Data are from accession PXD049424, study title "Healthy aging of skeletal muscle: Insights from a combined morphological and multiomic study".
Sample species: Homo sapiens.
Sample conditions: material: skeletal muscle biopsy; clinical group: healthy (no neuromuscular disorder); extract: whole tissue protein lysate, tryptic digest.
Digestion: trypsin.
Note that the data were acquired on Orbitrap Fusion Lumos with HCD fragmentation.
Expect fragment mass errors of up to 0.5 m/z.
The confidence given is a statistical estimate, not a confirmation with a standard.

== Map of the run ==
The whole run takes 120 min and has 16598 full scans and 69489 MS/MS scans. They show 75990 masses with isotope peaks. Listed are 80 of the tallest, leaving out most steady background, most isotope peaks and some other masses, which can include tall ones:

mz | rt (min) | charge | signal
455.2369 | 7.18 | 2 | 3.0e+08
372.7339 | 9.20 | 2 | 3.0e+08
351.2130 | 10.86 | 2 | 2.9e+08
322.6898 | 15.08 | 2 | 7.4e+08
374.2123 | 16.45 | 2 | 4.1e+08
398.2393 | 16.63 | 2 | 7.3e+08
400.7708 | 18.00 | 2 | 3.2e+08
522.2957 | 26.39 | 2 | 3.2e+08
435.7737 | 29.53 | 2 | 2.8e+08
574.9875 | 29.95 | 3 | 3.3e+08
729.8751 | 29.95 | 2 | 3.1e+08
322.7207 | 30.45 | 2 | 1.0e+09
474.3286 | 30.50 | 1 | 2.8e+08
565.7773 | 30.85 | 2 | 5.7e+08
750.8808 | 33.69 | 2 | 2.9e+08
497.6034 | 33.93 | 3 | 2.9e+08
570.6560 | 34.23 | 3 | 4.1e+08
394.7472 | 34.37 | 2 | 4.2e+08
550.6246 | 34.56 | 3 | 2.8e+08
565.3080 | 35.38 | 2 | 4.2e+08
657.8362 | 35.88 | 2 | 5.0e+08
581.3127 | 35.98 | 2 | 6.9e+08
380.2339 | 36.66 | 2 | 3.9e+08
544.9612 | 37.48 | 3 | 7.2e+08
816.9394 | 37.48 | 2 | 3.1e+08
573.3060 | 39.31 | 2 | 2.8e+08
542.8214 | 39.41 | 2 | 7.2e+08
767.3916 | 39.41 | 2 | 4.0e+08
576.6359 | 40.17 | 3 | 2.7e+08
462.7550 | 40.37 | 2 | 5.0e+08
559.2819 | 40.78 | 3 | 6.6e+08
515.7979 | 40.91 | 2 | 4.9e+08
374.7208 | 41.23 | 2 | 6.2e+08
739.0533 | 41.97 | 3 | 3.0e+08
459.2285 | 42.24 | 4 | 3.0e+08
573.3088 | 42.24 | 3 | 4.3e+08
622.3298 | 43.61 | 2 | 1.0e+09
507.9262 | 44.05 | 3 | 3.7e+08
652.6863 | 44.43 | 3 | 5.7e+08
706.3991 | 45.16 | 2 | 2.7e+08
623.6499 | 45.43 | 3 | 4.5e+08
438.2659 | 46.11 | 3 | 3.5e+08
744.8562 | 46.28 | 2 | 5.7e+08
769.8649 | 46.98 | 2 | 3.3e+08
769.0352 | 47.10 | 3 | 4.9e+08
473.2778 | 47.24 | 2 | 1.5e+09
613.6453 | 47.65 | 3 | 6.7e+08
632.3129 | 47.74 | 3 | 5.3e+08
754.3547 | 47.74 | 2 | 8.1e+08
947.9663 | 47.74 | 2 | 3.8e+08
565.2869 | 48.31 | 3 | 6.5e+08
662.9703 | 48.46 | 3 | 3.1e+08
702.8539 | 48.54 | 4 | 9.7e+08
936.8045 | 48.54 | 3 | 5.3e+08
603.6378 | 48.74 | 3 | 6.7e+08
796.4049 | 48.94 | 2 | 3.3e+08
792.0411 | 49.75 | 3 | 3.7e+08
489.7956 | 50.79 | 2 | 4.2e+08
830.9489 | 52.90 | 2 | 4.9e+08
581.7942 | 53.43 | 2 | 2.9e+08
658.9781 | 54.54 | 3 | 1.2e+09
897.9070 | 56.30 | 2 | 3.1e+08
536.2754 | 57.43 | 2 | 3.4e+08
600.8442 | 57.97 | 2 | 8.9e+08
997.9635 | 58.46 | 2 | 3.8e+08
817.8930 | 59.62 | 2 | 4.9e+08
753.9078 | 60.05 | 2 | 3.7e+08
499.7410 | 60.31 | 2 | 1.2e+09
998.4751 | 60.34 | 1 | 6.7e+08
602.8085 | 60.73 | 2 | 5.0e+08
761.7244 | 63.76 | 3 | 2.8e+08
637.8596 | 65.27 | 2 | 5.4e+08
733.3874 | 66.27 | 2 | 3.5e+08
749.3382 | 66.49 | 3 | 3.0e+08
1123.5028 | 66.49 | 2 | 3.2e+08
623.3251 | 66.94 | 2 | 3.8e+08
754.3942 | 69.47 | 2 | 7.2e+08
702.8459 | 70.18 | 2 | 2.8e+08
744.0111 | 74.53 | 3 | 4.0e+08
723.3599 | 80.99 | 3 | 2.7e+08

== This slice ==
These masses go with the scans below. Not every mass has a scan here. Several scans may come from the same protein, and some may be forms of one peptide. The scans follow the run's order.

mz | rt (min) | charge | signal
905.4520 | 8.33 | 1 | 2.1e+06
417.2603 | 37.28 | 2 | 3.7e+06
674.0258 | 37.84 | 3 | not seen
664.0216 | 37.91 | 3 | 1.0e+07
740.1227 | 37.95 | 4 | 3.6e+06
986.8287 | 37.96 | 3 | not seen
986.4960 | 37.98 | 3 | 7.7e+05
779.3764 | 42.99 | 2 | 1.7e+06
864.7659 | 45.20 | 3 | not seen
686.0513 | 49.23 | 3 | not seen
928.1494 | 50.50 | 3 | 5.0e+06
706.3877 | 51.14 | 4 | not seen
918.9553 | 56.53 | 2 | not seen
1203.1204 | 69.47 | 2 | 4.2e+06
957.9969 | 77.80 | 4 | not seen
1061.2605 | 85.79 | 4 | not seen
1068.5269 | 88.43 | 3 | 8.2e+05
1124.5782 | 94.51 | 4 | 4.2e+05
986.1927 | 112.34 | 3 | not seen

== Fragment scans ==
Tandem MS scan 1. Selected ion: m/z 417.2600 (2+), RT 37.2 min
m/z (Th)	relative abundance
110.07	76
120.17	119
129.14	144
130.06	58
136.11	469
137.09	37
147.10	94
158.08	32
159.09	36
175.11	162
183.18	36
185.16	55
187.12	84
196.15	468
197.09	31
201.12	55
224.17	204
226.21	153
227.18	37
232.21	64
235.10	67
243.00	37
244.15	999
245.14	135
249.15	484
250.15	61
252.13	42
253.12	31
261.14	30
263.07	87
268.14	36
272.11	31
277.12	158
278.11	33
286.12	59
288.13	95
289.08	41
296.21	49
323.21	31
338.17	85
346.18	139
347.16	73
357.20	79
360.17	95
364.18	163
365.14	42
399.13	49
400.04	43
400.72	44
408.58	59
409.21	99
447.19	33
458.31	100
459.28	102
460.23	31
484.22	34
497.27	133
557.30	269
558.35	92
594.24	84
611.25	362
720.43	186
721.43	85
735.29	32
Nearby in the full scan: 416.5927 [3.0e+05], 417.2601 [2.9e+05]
Best hit: IYVTIPK
Estimated probability: 99%
Protein: Isoform 12 of Titin (TTN, Q8WZ42-12)
Labelled peaks:
  129.14 y1-H2O
  136.11 immonium Y
  147.10 y1
  226.21 y2-H2O
  244.15 y2
  249.15 a2
  277.12 b2
  357.20 y3
  458.31 y4
  459.28 b4-H2O
  460.23 b4-H2O 13C
  557.30 y5
  558.35 y5 13C
  720.43 y6
  721.43 y6 13C

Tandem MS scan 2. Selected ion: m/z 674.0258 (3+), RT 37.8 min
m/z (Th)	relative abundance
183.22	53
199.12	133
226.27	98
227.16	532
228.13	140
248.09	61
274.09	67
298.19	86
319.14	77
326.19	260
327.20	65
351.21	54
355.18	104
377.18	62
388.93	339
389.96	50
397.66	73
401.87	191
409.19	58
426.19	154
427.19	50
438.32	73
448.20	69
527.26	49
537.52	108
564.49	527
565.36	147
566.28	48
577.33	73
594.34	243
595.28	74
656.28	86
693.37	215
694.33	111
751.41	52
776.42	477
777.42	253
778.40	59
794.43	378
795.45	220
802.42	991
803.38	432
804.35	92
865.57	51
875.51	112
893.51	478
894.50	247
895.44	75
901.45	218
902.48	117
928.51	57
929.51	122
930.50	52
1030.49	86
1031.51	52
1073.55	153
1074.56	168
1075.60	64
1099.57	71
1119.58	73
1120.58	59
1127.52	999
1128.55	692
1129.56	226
Best hit: KPEAPAVTVPEVPQEATEK
Estimated probability: 99%
Protein: Isoform 12 of Titin (TTN, Q8WZ42-12)
Labelled peaks:
  226.27 b2
  355.18 b3
  377.18 y3
  397.66 b8++
  401.87 y7++
  409.19 b4-NH3
  426.19 b4
  427.19 b4 13C
  438.32 b9-H2O++
  448.20 y4
  564.49 y10++
  594.34 b6
  595.28 b6 13C
  693.37 b7
  694.33 b7 13C
  776.42 b8-H2O
  794.43 b8
  795.45 b8 13C
  802.42 y7
  803.38 y7 13C
  875.51 b9-H2O
  893.51 b9
  894.50 b9 13C
  901.45 y8
  902.48 y8 13C
  928.51 b18-H2O++
  1030.49 y9
  1031.51 y9 13C
  1119.58 b11
  1120.58 b11 13C
  1127.52 y10
  1128.55 y10 13C

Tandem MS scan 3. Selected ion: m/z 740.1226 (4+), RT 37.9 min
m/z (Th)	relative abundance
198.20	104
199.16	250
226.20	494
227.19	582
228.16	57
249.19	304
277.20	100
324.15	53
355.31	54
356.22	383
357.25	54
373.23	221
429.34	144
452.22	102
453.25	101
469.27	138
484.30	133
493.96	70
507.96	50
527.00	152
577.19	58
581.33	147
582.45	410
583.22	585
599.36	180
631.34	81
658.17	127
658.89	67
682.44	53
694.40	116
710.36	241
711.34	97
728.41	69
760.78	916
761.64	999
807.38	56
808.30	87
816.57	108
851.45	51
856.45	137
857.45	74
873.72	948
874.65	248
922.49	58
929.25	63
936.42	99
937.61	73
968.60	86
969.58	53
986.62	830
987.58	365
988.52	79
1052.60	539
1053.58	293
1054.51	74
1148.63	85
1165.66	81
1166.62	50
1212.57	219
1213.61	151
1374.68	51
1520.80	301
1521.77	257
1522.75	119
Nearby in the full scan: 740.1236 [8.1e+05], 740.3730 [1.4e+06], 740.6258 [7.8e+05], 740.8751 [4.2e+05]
Best hit: YIKPEEPEPEPQPEEIPVKEPEPEK
Estimated probability: 99%
Protein: Isoform 12 of Titin (TTN, Q8WZ42-12)
Labelled peaks:
  249.19 a2
  277.20 b2
  355.31 y3-H2O
  356.22 y3-NH3
  357.25 y3-NH3 13C
  373.23 y3
  429.34 b7++
  484.30 b4-H2O or y4-H2O
  493.96 b8++
  507.96 y13+++
  527.00 y9++
  581.33 y5-H2O
  599.36 y5
  631.34 b5
  658.17 y17+++
  710.36 y6-H2O or b12-H2O++
  728.41 y6
  760.78 y13++
  856.45 y7
  873.72 y15++
  929.25 y16-H2O++
  968.60 b8-H2O
  986.62 y17++ or b8
  1052.60 y9
  1053.58 y9 13C
  1148.63 y10-NH3
  1165.66 y10
  1166.62 y10 13C
  1212.57 b10
  1213.61 b10 13C
  1520.80 y13
  1521.77 y13 13C

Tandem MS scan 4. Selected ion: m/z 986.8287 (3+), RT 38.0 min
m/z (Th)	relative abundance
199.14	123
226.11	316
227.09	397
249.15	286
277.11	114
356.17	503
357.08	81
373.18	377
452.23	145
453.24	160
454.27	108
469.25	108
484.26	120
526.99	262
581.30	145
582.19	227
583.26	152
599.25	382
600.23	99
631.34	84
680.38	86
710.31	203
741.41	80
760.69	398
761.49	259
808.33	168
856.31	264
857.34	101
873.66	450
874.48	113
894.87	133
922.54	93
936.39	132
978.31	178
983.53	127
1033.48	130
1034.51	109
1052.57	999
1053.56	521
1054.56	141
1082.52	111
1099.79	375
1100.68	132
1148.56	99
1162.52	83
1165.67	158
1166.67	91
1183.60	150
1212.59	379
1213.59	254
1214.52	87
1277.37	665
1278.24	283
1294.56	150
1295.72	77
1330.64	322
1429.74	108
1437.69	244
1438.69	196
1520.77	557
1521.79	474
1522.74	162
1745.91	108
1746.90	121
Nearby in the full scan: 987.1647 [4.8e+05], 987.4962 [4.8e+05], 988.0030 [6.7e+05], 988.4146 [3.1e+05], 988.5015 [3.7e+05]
Best hit: YIKPEEPEPEPQPEEIPVKEPEPEK with an M+1 precursor
Estimated probability: 98%
Protein: Isoform 12 of Titin (TTN, Q8WZ42-12)
Labelled peaks:
  249.15 a2
  277.11 b2
  356.17 y3-NH3
  357.08 y3-NH3 13C
  373.18 y3
  484.26 b4-H2O or y4-H2O
  526.99 y9++
  581.30 y5-H2O
  582.19 y5-NH3
  599.25 y5
  600.23 y5 13C
  631.34 b5
  710.31 y6-H2O or b12-H2O++
  760.69 y13++
  856.31 y7
  873.66 y15++
  894.87 b23+++ or y23+++
  1052.57 y9
  1053.56 y9 13C
  1099.79 y19++
  1148.56 y10-NH3
  1165.67 y10
  1166.67 y10 13C
  1212.59 b10
  1213.59 b10 13C
  1277.37 y22++
  1294.56 y11
  1295.72 y11 13C
  1437.69 b12
  1438.69 b12 13C
  1520.77 y13
  1521.79 y13 13C
  1745.91 y15
  1746.90 y15 13C

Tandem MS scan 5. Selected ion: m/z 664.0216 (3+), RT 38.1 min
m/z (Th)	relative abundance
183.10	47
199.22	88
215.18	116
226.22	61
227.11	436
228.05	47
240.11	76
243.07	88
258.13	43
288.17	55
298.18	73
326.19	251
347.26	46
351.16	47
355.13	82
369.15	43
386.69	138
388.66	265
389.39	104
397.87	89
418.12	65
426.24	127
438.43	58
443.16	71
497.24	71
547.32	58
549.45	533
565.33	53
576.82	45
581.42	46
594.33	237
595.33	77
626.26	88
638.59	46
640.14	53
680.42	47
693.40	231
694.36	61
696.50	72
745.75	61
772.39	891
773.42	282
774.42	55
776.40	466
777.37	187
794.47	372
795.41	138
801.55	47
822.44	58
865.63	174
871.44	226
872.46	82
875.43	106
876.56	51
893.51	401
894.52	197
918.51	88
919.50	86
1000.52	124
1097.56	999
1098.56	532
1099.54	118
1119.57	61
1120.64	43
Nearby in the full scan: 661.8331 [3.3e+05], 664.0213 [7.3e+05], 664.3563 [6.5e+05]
Best hit: KPEAPAVTVPEVPQEAAEK
Estimated probability: 99%
Protein: Isoform 12 of Titin (TTN, Q8WZ42-12)
Labelled peaks:
  226.22 b2
  258.13 y2-H2O
  355.13 b3
  386.69 y7++
  397.87 b8++
  418.12 y4
  426.24 b4
  547.32 y5
  549.45 y10++
  594.33 b6
  595.33 b6 13C
  693.40 b7
  694.36 b7 13C
  772.39 y7
  773.42 y7 13C
  776.40 b8-H2O
  777.37 b8-H2O 13C
  794.47 b8
  795.41 b8 13C
  822.44 b16++
  871.44 y8
  872.46 y8 13C
  893.51 b9
  894.52 b9 13C
  1000.52 y9
  1097.56 y10
  1098.56 y10 13C
  1119.57 b11
  1120.64 b11 13C

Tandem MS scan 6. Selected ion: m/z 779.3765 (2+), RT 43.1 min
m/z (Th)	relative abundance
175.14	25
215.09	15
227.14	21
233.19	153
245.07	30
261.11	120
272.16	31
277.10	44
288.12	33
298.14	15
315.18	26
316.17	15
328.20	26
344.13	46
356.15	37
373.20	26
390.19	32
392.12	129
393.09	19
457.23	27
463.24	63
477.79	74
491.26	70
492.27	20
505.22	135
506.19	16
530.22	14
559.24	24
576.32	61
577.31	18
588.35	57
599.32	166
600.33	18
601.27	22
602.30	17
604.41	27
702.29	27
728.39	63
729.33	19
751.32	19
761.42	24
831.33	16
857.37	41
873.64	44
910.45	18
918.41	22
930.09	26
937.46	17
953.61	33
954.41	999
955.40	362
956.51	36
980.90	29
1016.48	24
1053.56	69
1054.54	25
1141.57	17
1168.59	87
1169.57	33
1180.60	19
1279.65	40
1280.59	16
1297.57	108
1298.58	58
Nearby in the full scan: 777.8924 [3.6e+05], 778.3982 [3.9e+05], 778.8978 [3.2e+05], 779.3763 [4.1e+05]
Best hit: IFEDVPEEPETPR
Estimated probability: 99%
Protein: Isoform 12 of Titin (TTN, Q8WZ42-12)
Labelled peaks:
  175.14 y1
  233.19 a2
  261.11 b2
  272.16 y2
  356.15 y3-NH3
  373.20 y3
  390.19 b3
  477.79 y8++
  505.22 b4
  506.19 b4 13C
  576.32 a5
  599.32 y5
  600.33 y5 13C
  604.41 b5
  728.39 y6
  729.33 y6 13C
  857.37 y7
  954.41 y8
  955.40 y8 13C
  1053.56 y9
  1054.54 y9 13C
  1168.59 y10
  1169.57 y10 13C
  1279.65 y11-H2O
  1297.57 y11
  1298.58 y11 13C

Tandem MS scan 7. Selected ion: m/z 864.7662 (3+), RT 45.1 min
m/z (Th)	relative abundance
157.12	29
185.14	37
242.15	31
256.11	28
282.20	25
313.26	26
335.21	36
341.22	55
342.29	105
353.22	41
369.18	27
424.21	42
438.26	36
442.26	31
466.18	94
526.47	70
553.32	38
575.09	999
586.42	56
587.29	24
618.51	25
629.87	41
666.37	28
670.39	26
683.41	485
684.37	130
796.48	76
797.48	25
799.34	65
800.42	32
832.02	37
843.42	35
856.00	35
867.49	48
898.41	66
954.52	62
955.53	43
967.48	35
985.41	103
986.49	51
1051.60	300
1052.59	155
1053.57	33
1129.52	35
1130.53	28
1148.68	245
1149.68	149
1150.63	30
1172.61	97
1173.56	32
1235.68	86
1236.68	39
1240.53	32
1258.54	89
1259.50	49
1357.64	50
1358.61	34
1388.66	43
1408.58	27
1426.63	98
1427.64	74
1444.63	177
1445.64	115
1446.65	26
Best hit: EAGTTPAKDEEEVSPPSALPPGLGSR
Estimated probability: 90%
Protein: Isoform 4 of Myosin-binding protein C, slow-type (MYBPC1, Q00872-4) (or a close relative)
Labelled peaks:
  157.12 y1-H2O
  341.22 b4-H2O
  342.29 y7++
  442.26 b5-H2O
  526.47 y11++
  575.09 y12++
  586.42 y6
  587.29 y6 13C
  618.51 y13++
  629.87 b12++
  666.37 y7-NH3
  670.39 b13-H2O++
  683.41 y7
  684.37 y7 13C
  796.48 y8
  797.48 y8 13C
  843.42 a9
  867.49 y9
  954.52 y10
  1051.60 y11
  1129.52 b11
  1130.53 b11 13C
  1148.68 y12
  1149.68 y12 13C
  1235.68 y13
  1236.68 y13 13C
  1240.53 b12-H2O
  1258.54 b12
  1259.50 b12 13C
  1357.64 b13
  1358.61 b13 13C
  1426.63 b14-H2O
  1444.63 b14
  1445.64 b14 13C

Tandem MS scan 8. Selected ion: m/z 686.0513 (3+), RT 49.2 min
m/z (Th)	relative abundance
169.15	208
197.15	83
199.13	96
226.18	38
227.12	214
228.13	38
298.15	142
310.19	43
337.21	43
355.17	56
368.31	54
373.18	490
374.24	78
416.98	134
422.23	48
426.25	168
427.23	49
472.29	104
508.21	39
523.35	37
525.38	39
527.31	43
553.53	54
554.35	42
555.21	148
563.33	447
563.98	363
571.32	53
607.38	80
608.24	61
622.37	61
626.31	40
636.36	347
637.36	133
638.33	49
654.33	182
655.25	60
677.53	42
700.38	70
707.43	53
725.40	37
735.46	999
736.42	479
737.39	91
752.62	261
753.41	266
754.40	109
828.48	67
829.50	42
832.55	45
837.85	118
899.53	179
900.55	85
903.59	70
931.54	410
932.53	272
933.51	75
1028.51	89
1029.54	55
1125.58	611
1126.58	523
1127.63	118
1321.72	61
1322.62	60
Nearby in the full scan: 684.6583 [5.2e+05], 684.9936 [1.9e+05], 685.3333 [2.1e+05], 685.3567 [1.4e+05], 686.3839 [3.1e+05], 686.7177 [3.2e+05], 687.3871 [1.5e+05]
Best hit: KPEAPIVPVPEAQEVVPEK
Estimated probability: 99%
Protein: Isoform 12 of Titin (TTN, Q8WZ42-12)
Labelled peaks:
  226.18 b2
  337.21 b3-H2O
  368.31 b7++
  373.18 y3
  374.24 y3 13C
  416.98 b8++
  426.25 b4
  427.23 b4 13C
  472.29 y4
  523.35 b5
  563.33 y10++
  571.32 y5
  636.36 b6
  637.36 b6 13C
  700.38 y6
  707.43 a7
  735.46 b7
  736.42 b7 13C
  828.48 y7
  829.50 y7 13C
  832.55 b8
  899.53 y8
  900.55 y8 13C
  931.54 b9
  932.53 b9 13C
  1028.51 y9
  1029.54 y9 13C
  1125.58 y10
  1126.58 y10 13C
  1321.72 y12
  1322.62 y12 13C

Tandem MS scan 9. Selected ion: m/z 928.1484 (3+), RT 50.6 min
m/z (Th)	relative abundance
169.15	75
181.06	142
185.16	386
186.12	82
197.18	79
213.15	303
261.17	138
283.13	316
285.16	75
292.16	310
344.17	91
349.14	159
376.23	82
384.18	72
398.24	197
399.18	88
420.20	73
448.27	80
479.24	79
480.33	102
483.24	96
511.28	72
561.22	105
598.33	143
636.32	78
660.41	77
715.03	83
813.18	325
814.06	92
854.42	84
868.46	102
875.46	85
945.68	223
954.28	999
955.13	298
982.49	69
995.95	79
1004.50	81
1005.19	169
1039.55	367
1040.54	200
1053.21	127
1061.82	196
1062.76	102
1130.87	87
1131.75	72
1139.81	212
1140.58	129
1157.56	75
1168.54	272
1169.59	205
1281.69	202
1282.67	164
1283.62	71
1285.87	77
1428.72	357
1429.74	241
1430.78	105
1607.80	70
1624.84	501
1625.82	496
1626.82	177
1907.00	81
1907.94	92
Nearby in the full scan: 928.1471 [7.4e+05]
Best hit: VIYQGVNTPGQPVFLEGQQQSLHNK with an M+1 precursor
Estimated probability: 90%
Protein: Isoform 4 of Myosin-binding protein C, slow-type (MYBPC1, Q00872-4) (or a close relative)
Labelled peaks:
  185.16 a2
  213.15 b2
  261.17 y2
  376.23 b3
  398.24 y3
  511.28 y4
  561.22 b5
  598.33 y5
  636.32 y17+++
  660.41 b6
  715.03 y12++
  813.18 y14++
  854.42 y7
  875.46 b8
  954.28 y17++
  982.49 y8
  1004.50 y18++
  1039.55 y9
  1040.54 y9 13C
  1061.82 y19++
  1139.81 y21++
  1157.56 b11
  1168.54 y10
  1169.59 y10 13C
  1281.69 y11
  1282.67 y11 13C
  1428.72 y12
  1429.74 y12 13C
  1607.80 y14-NH3
  1624.84 y14
  1625.82 y14 13C
  1907.00 y17
  1907.94 y17 13C

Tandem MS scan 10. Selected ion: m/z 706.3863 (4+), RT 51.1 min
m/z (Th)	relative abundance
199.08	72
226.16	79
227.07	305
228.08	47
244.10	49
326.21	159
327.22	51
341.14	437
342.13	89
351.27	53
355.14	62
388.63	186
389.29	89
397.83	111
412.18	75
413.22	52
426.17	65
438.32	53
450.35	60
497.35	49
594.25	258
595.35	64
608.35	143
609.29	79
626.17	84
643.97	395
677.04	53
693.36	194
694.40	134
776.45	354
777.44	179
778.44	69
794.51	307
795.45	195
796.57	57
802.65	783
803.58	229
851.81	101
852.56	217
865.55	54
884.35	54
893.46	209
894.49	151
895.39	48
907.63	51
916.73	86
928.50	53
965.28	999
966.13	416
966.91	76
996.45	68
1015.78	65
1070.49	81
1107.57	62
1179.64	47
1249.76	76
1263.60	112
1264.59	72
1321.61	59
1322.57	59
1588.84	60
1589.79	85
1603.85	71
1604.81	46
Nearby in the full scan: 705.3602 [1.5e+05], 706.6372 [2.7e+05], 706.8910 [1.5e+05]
Best hit: KPEAPAVTVPEVPQ(+0.98)EAAEKEIPVAPPK
Estimated probability: 45%
Other possibilities: KPEAPAVTVPEVPQEAAEKEIPVAPPK with an M+1 precursor (30%)
Protein: Isoform 12 of Titin (TTN, Q8WZ42-12), if the peptide is right
Labelled peaks (top candidate):
  227.07 y2-NH3
  244.10 y2
  341.14 y3
  355.14 b3
  388.63 b8-H2O++
  397.83 b8++
  412.18 y4
  426.17 b4
  594.25 b6
  595.35 b6 13C
  608.35 y6
  643.97 y18+++
  677.04 y19+++
  693.36 b7
  776.45 b8-H2O
  777.44 b8-H2O 13C
  794.51 b8
  795.45 b8 13C
  802.65 y15++
  852.56 y16++
  865.55 a9
  893.46 b9
  894.49 b9 13C
  916.73 y17++
  965.28 y18++
  1107.57 y10
  1249.76 y12

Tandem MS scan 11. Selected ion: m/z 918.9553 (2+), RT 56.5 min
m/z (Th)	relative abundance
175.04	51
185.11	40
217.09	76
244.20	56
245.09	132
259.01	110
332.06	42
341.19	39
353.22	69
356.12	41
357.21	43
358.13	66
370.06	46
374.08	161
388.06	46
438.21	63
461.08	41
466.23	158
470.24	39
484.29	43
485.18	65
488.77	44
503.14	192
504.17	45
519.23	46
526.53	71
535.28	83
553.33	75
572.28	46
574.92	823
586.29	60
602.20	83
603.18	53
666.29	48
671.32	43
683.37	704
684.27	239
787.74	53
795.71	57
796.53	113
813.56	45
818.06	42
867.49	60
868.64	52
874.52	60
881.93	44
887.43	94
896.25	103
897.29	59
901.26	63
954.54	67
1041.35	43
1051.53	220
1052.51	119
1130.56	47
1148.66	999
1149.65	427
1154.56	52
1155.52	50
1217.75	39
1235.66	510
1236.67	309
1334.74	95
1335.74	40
Relative to scan 7, the neutral mass is about 755.38 Da lighter. Recurring here: scan 7's y7, y8, y9, y10, y11, y12, y12++ and y13. Shifted by that mass: scan 7's b11 to 374.08 (b3 here), b12 to 503.14 (b4 here), b13 to 602.20 (b5 here).
Best hit: DEEEVSPPSALPPGLGSR
Estimated probability: 99%
Protein: Isoform 4 of Myosin-binding protein C, slow-type (MYBPC1, Q00872-4) (or a close relative)
Labelled peaks:
  175.04 y1
  217.09 a2
  244.20 y2-H2O
  245.09 b2
  356.12 b3-H2O
  374.08 b3
  485.18 b4-H2O
  503.14 b4
  504.17 b4 13C
  574.92 y12++
  586.29 y6
  602.20 b5
  666.29 y7-NH3
  671.32 b6-H2O
  683.37 y7
  684.27 y7 13C
  796.53 y8
  867.49 y9
  954.54 y10
  1041.35 b10
  1051.53 y11
  1052.51 y11 13C
  1130.56 y12-H2O
  1148.66 y12
  1149.65 y12 13C
  1154.56 b11
  1217.75 y13-H2O
  1235.66 y13
  1236.67 y13 13C
  1334.74 y14
  1335.74 y14 13C

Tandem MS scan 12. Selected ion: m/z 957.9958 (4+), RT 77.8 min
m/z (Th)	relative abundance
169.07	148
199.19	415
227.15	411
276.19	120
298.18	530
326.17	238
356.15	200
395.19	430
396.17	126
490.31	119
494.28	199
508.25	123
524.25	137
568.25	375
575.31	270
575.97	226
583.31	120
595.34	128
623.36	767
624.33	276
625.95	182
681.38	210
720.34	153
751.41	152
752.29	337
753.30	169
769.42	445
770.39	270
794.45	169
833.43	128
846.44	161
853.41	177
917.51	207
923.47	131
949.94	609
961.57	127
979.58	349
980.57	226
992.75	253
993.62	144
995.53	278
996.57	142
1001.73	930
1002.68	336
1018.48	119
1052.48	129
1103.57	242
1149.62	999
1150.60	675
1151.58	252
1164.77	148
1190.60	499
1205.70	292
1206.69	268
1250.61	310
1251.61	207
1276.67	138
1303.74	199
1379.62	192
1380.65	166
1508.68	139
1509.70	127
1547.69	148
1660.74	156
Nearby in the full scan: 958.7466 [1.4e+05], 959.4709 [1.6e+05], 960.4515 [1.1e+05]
Best hit: IIPEKEVSVPIPAEPEVPPAEVEETPEEIIYEEK
Estimated probability: 90%
Protein: Isoform 12 of Titin (TTN, Q8WZ42-12)
Labelled peaks:
  199.19 a2
  227.15 b2
  276.19 y2
  568.25 y4
  575.31 y9++
  625.95 y10++
  681.38 y5
  752.29 b14++
  794.45 y6
  923.47 y7
  995.53 b9
  996.57 b9 13C
  1001.73 y17++
  1052.48 y8
  1149.62 y9
  1150.60 y9 13C
  1205.70 b11
  1206.69 b11 13C
  1250.61 y10
  1251.61 y10 13C
  1303.74 y23-H2O++
  1379.62 y11
  1380.65 y11 13C
  1508.68 y12
  1509.70 y12 13C

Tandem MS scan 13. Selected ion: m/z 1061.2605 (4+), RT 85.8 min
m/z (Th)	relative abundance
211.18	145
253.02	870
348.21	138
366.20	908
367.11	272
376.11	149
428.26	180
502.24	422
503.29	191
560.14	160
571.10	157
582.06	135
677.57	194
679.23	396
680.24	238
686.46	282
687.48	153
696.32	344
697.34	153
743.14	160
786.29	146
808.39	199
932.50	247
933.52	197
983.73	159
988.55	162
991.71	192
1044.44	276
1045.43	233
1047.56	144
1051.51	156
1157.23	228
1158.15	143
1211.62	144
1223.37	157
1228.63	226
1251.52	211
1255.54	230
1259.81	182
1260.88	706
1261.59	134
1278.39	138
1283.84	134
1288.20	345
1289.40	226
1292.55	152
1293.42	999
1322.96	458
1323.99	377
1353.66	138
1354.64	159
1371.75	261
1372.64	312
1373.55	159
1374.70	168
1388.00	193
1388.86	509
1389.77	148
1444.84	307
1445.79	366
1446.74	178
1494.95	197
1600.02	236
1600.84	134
Best hit: DHLPPPEEEPLVLMCGPPPMIQYACLPNLDHVGHPTER
Estimated probability: 90%
Protein: NADH-cytochrome b5 reductase 3 (CYB5R3, P00387)
Labelled peaks:
  253.02 b2
  348.21 b3-H2O
  366.20 b3
  367.11 b3 13C
  502.24 y4
  503.29 y4 13C
  560.14 b5
  677.57 b12++
  686.46 y12++
  696.32 y6
  697.34 y6 13C
  743.14 y13++
  786.29 b7
  932.50 y8
  1044.44 b9
  1045.43 b9 13C
  1047.56 y9
  1228.63 y33+++
  1260.88 y34+++
  1283.84 b23-H2O++
  1292.55 b23++
  1293.42 y35+++
  1322.96 y24++
  1353.66 b12
  1354.64 y12-NH3
  1371.75 y12
  1388.86 y25++
  1444.84 y26++
  1494.95 y27++
  1600.02 y29++

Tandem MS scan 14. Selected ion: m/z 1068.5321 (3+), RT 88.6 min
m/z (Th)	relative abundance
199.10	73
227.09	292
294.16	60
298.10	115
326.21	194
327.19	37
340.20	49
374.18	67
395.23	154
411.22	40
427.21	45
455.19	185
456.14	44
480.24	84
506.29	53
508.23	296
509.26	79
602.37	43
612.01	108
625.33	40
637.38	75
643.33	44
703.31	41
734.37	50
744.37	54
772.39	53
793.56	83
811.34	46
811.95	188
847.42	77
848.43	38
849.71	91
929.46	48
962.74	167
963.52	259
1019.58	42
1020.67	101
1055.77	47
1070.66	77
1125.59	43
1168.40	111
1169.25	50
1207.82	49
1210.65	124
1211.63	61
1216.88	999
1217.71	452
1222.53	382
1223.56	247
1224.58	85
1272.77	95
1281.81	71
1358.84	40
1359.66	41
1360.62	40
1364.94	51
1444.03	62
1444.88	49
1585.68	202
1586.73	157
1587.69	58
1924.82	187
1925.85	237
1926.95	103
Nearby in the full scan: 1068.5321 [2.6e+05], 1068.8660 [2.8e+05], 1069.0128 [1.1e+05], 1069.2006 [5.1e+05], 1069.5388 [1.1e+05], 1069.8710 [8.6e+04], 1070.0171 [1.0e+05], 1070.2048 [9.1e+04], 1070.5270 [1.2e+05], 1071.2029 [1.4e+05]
Best hit: GIFPEVEPPEAIPEIPEHPPTEEFEVFK
Estimated probability: 90%
Protein: Isoform 12 of Titin (TTN, Q8WZ42-12)
Labelled peaks:
  294.16 y2
  612.01 y10++
  625.33 b6-H2O
  643.33 b6
  772.39 b7
  793.56 y13++
  849.71 y14++ or b16-H2O++
  962.74 y16++ or y25+++
  1019.58 y17++
  1125.59 y9
  1168.40 y20++
  1216.88 y21++
  1222.53 y10
  1223.56 y10 13C
  1359.66 y11
  1360.62 y11 13C
  1444.03 y25++
  1585.68 y13
  1586.73 y13 13C
  1924.82 y16
  1925.85 y16 13C

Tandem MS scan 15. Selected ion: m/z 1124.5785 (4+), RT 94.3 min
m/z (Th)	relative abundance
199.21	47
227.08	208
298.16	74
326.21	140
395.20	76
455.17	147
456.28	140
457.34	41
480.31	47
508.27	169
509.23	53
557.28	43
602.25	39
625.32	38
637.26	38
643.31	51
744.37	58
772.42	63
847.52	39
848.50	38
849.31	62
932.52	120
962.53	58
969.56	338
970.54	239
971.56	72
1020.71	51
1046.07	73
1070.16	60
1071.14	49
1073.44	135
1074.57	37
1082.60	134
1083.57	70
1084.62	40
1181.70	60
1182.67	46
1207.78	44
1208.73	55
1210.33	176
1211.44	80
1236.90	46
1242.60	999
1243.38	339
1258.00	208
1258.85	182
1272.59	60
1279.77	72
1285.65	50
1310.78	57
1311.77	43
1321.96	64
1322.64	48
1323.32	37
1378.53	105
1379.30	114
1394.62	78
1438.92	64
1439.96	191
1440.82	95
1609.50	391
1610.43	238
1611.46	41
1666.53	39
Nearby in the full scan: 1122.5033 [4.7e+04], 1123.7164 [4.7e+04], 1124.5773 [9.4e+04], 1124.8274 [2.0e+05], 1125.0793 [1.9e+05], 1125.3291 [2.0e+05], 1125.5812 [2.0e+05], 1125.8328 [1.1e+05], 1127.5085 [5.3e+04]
Against scan 14, this peptide measures about 1291.71 Da heavier. Shared peaks include that scan's b6 and b7. Shifted by that mass, divided by the ion's charge: that scan's y10++ to 1258.00 (y22++ here).
Best hit: GIFPEVEPPEAIPEIPEHPPTEEFEVFKEVIPEGETPIVK
Estimated probability: 90%
Protein: Isoform 12 of Titin (TTN, Q8WZ42-12)
Labelled peaks:
  557.28 y5
  625.32 b6-H2O
  643.31 b6
  772.42 b7
  969.56 y9
  970.54 y9 13C
  1082.60 y10
  1083.57 y10 13C
  1181.70 y11
  1182.67 y11 13C
  1258.00 y22++
  1279.77 b12
  1310.78 y12
  1311.77 y12 13C
  1438.92 y13

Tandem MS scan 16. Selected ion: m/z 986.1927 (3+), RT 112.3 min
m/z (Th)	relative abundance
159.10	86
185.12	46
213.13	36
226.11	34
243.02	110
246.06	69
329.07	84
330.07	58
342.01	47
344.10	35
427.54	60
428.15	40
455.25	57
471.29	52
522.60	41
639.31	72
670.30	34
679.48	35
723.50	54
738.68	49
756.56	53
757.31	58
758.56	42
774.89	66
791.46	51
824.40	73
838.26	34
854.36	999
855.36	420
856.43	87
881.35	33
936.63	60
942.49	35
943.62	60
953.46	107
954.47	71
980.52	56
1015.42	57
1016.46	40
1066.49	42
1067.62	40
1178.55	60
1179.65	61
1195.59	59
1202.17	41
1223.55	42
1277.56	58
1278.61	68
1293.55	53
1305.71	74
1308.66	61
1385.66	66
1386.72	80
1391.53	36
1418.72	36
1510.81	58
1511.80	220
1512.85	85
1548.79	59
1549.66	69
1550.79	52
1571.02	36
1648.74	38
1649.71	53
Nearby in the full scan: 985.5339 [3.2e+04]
Best hit: LAWPPLLTADSGYYVLELVPSAQPGAAR with an M+1 precursor
Estimated probability: 90%
Labelled peaks:
  159.10 immonium W
  185.12 b2
  246.06 y2
  471.29 y5
  670.30 y7
  757.31 y8
  774.89 b14++
  791.46 b7
  824.40 b15++
  854.36 y9
  855.36 y9 13C
  953.46 y10
  954.47 y10 13C
  1066.49 y11
  1178.55 y12-NH3
  1195.59 y12
  1308.66 y13
  1385.66 b13
  1386.72 y26++
  1548.79 b14
  1549.66 b14 13C

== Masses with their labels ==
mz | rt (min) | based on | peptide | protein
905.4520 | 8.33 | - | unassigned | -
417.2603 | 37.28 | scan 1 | IYVTIPK | TTN
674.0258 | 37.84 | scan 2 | KPEAPAVTVPEVPQEATEK | TTN
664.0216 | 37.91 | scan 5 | KPEAPAVTVPEVPQEAAEK | TTN
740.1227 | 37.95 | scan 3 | YIKPEEPEPEPQPEEIPVKEPEPEK | TTN
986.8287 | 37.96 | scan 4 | YIKPEEPEPEPQPEEIPVKEPEPEK with an M+1 precursor | TTN
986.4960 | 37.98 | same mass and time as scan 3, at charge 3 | YIKPEEPEPEPQPEEIPVKEPEPEK | TTN
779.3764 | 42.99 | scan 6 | IFEDVPEEPETPR | TTN
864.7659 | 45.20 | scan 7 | EAGTTPAKDEEEVSPPSALPPGLGSR | MYBPC1 (or a close relative)
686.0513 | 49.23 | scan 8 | KPEAPIVPVPEAQEVVPEK | TTN
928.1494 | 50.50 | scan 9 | VIYQGVNTPGQPVFLEGQQQSLHNK with an M+1 precursor | MYBPC1 (or a close relative)
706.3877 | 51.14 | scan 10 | KPEAPAVTVPEVPQ(+0.98)EAAEKEIPVAPPK (only a guess) | TTN, if the peptide is right
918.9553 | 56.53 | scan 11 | DEEEVSPPSALPPGLGSR | MYBPC1 (or a close relative)
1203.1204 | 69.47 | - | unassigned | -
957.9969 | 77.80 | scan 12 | IIPEKEVSVPIPAEPEVPPAEVEETPEEIIYEEK | TTN
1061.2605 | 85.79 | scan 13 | DHLPPPEEEPLVLMCGPPPMIQYACLPNLDHVGHPTER | CYB5R3
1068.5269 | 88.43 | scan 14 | GIFPEVEPPEAIPEIPEHPPTEEFEVFK | TTN
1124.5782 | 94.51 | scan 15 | GIFPEVEPPEAIPEIPEHPPTEEFEVFKEVIPEGETPIVK | TTN
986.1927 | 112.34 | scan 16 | LAWPPLLTADSGYYVLELVPSAQPGAAR with an M+1 precursor | -

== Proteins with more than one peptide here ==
- Scans 1, 2, 3, 4, 5, 6, 8, 12, 14 and 15: 9 peptides of Isoform 12 of Titin (TTN, Q8WZ42-12). These scans cover residues 11890-11896, 11911-11950, 12000-12012, 12312-12330, 12339-12357, 12563-12581, 13360-13393 and 13414-13438 of its 35991 residues. Scan 10 may belong here too.
- Scans 7, 9 and 11: 3 peptides of Isoform 4 of Myosin-binding protein C, slow-type (MYBPC1, Q00872-4). These scans cover residues 27-52 and 1145-1169 of its 1171 residues. Each could also come from a close relative.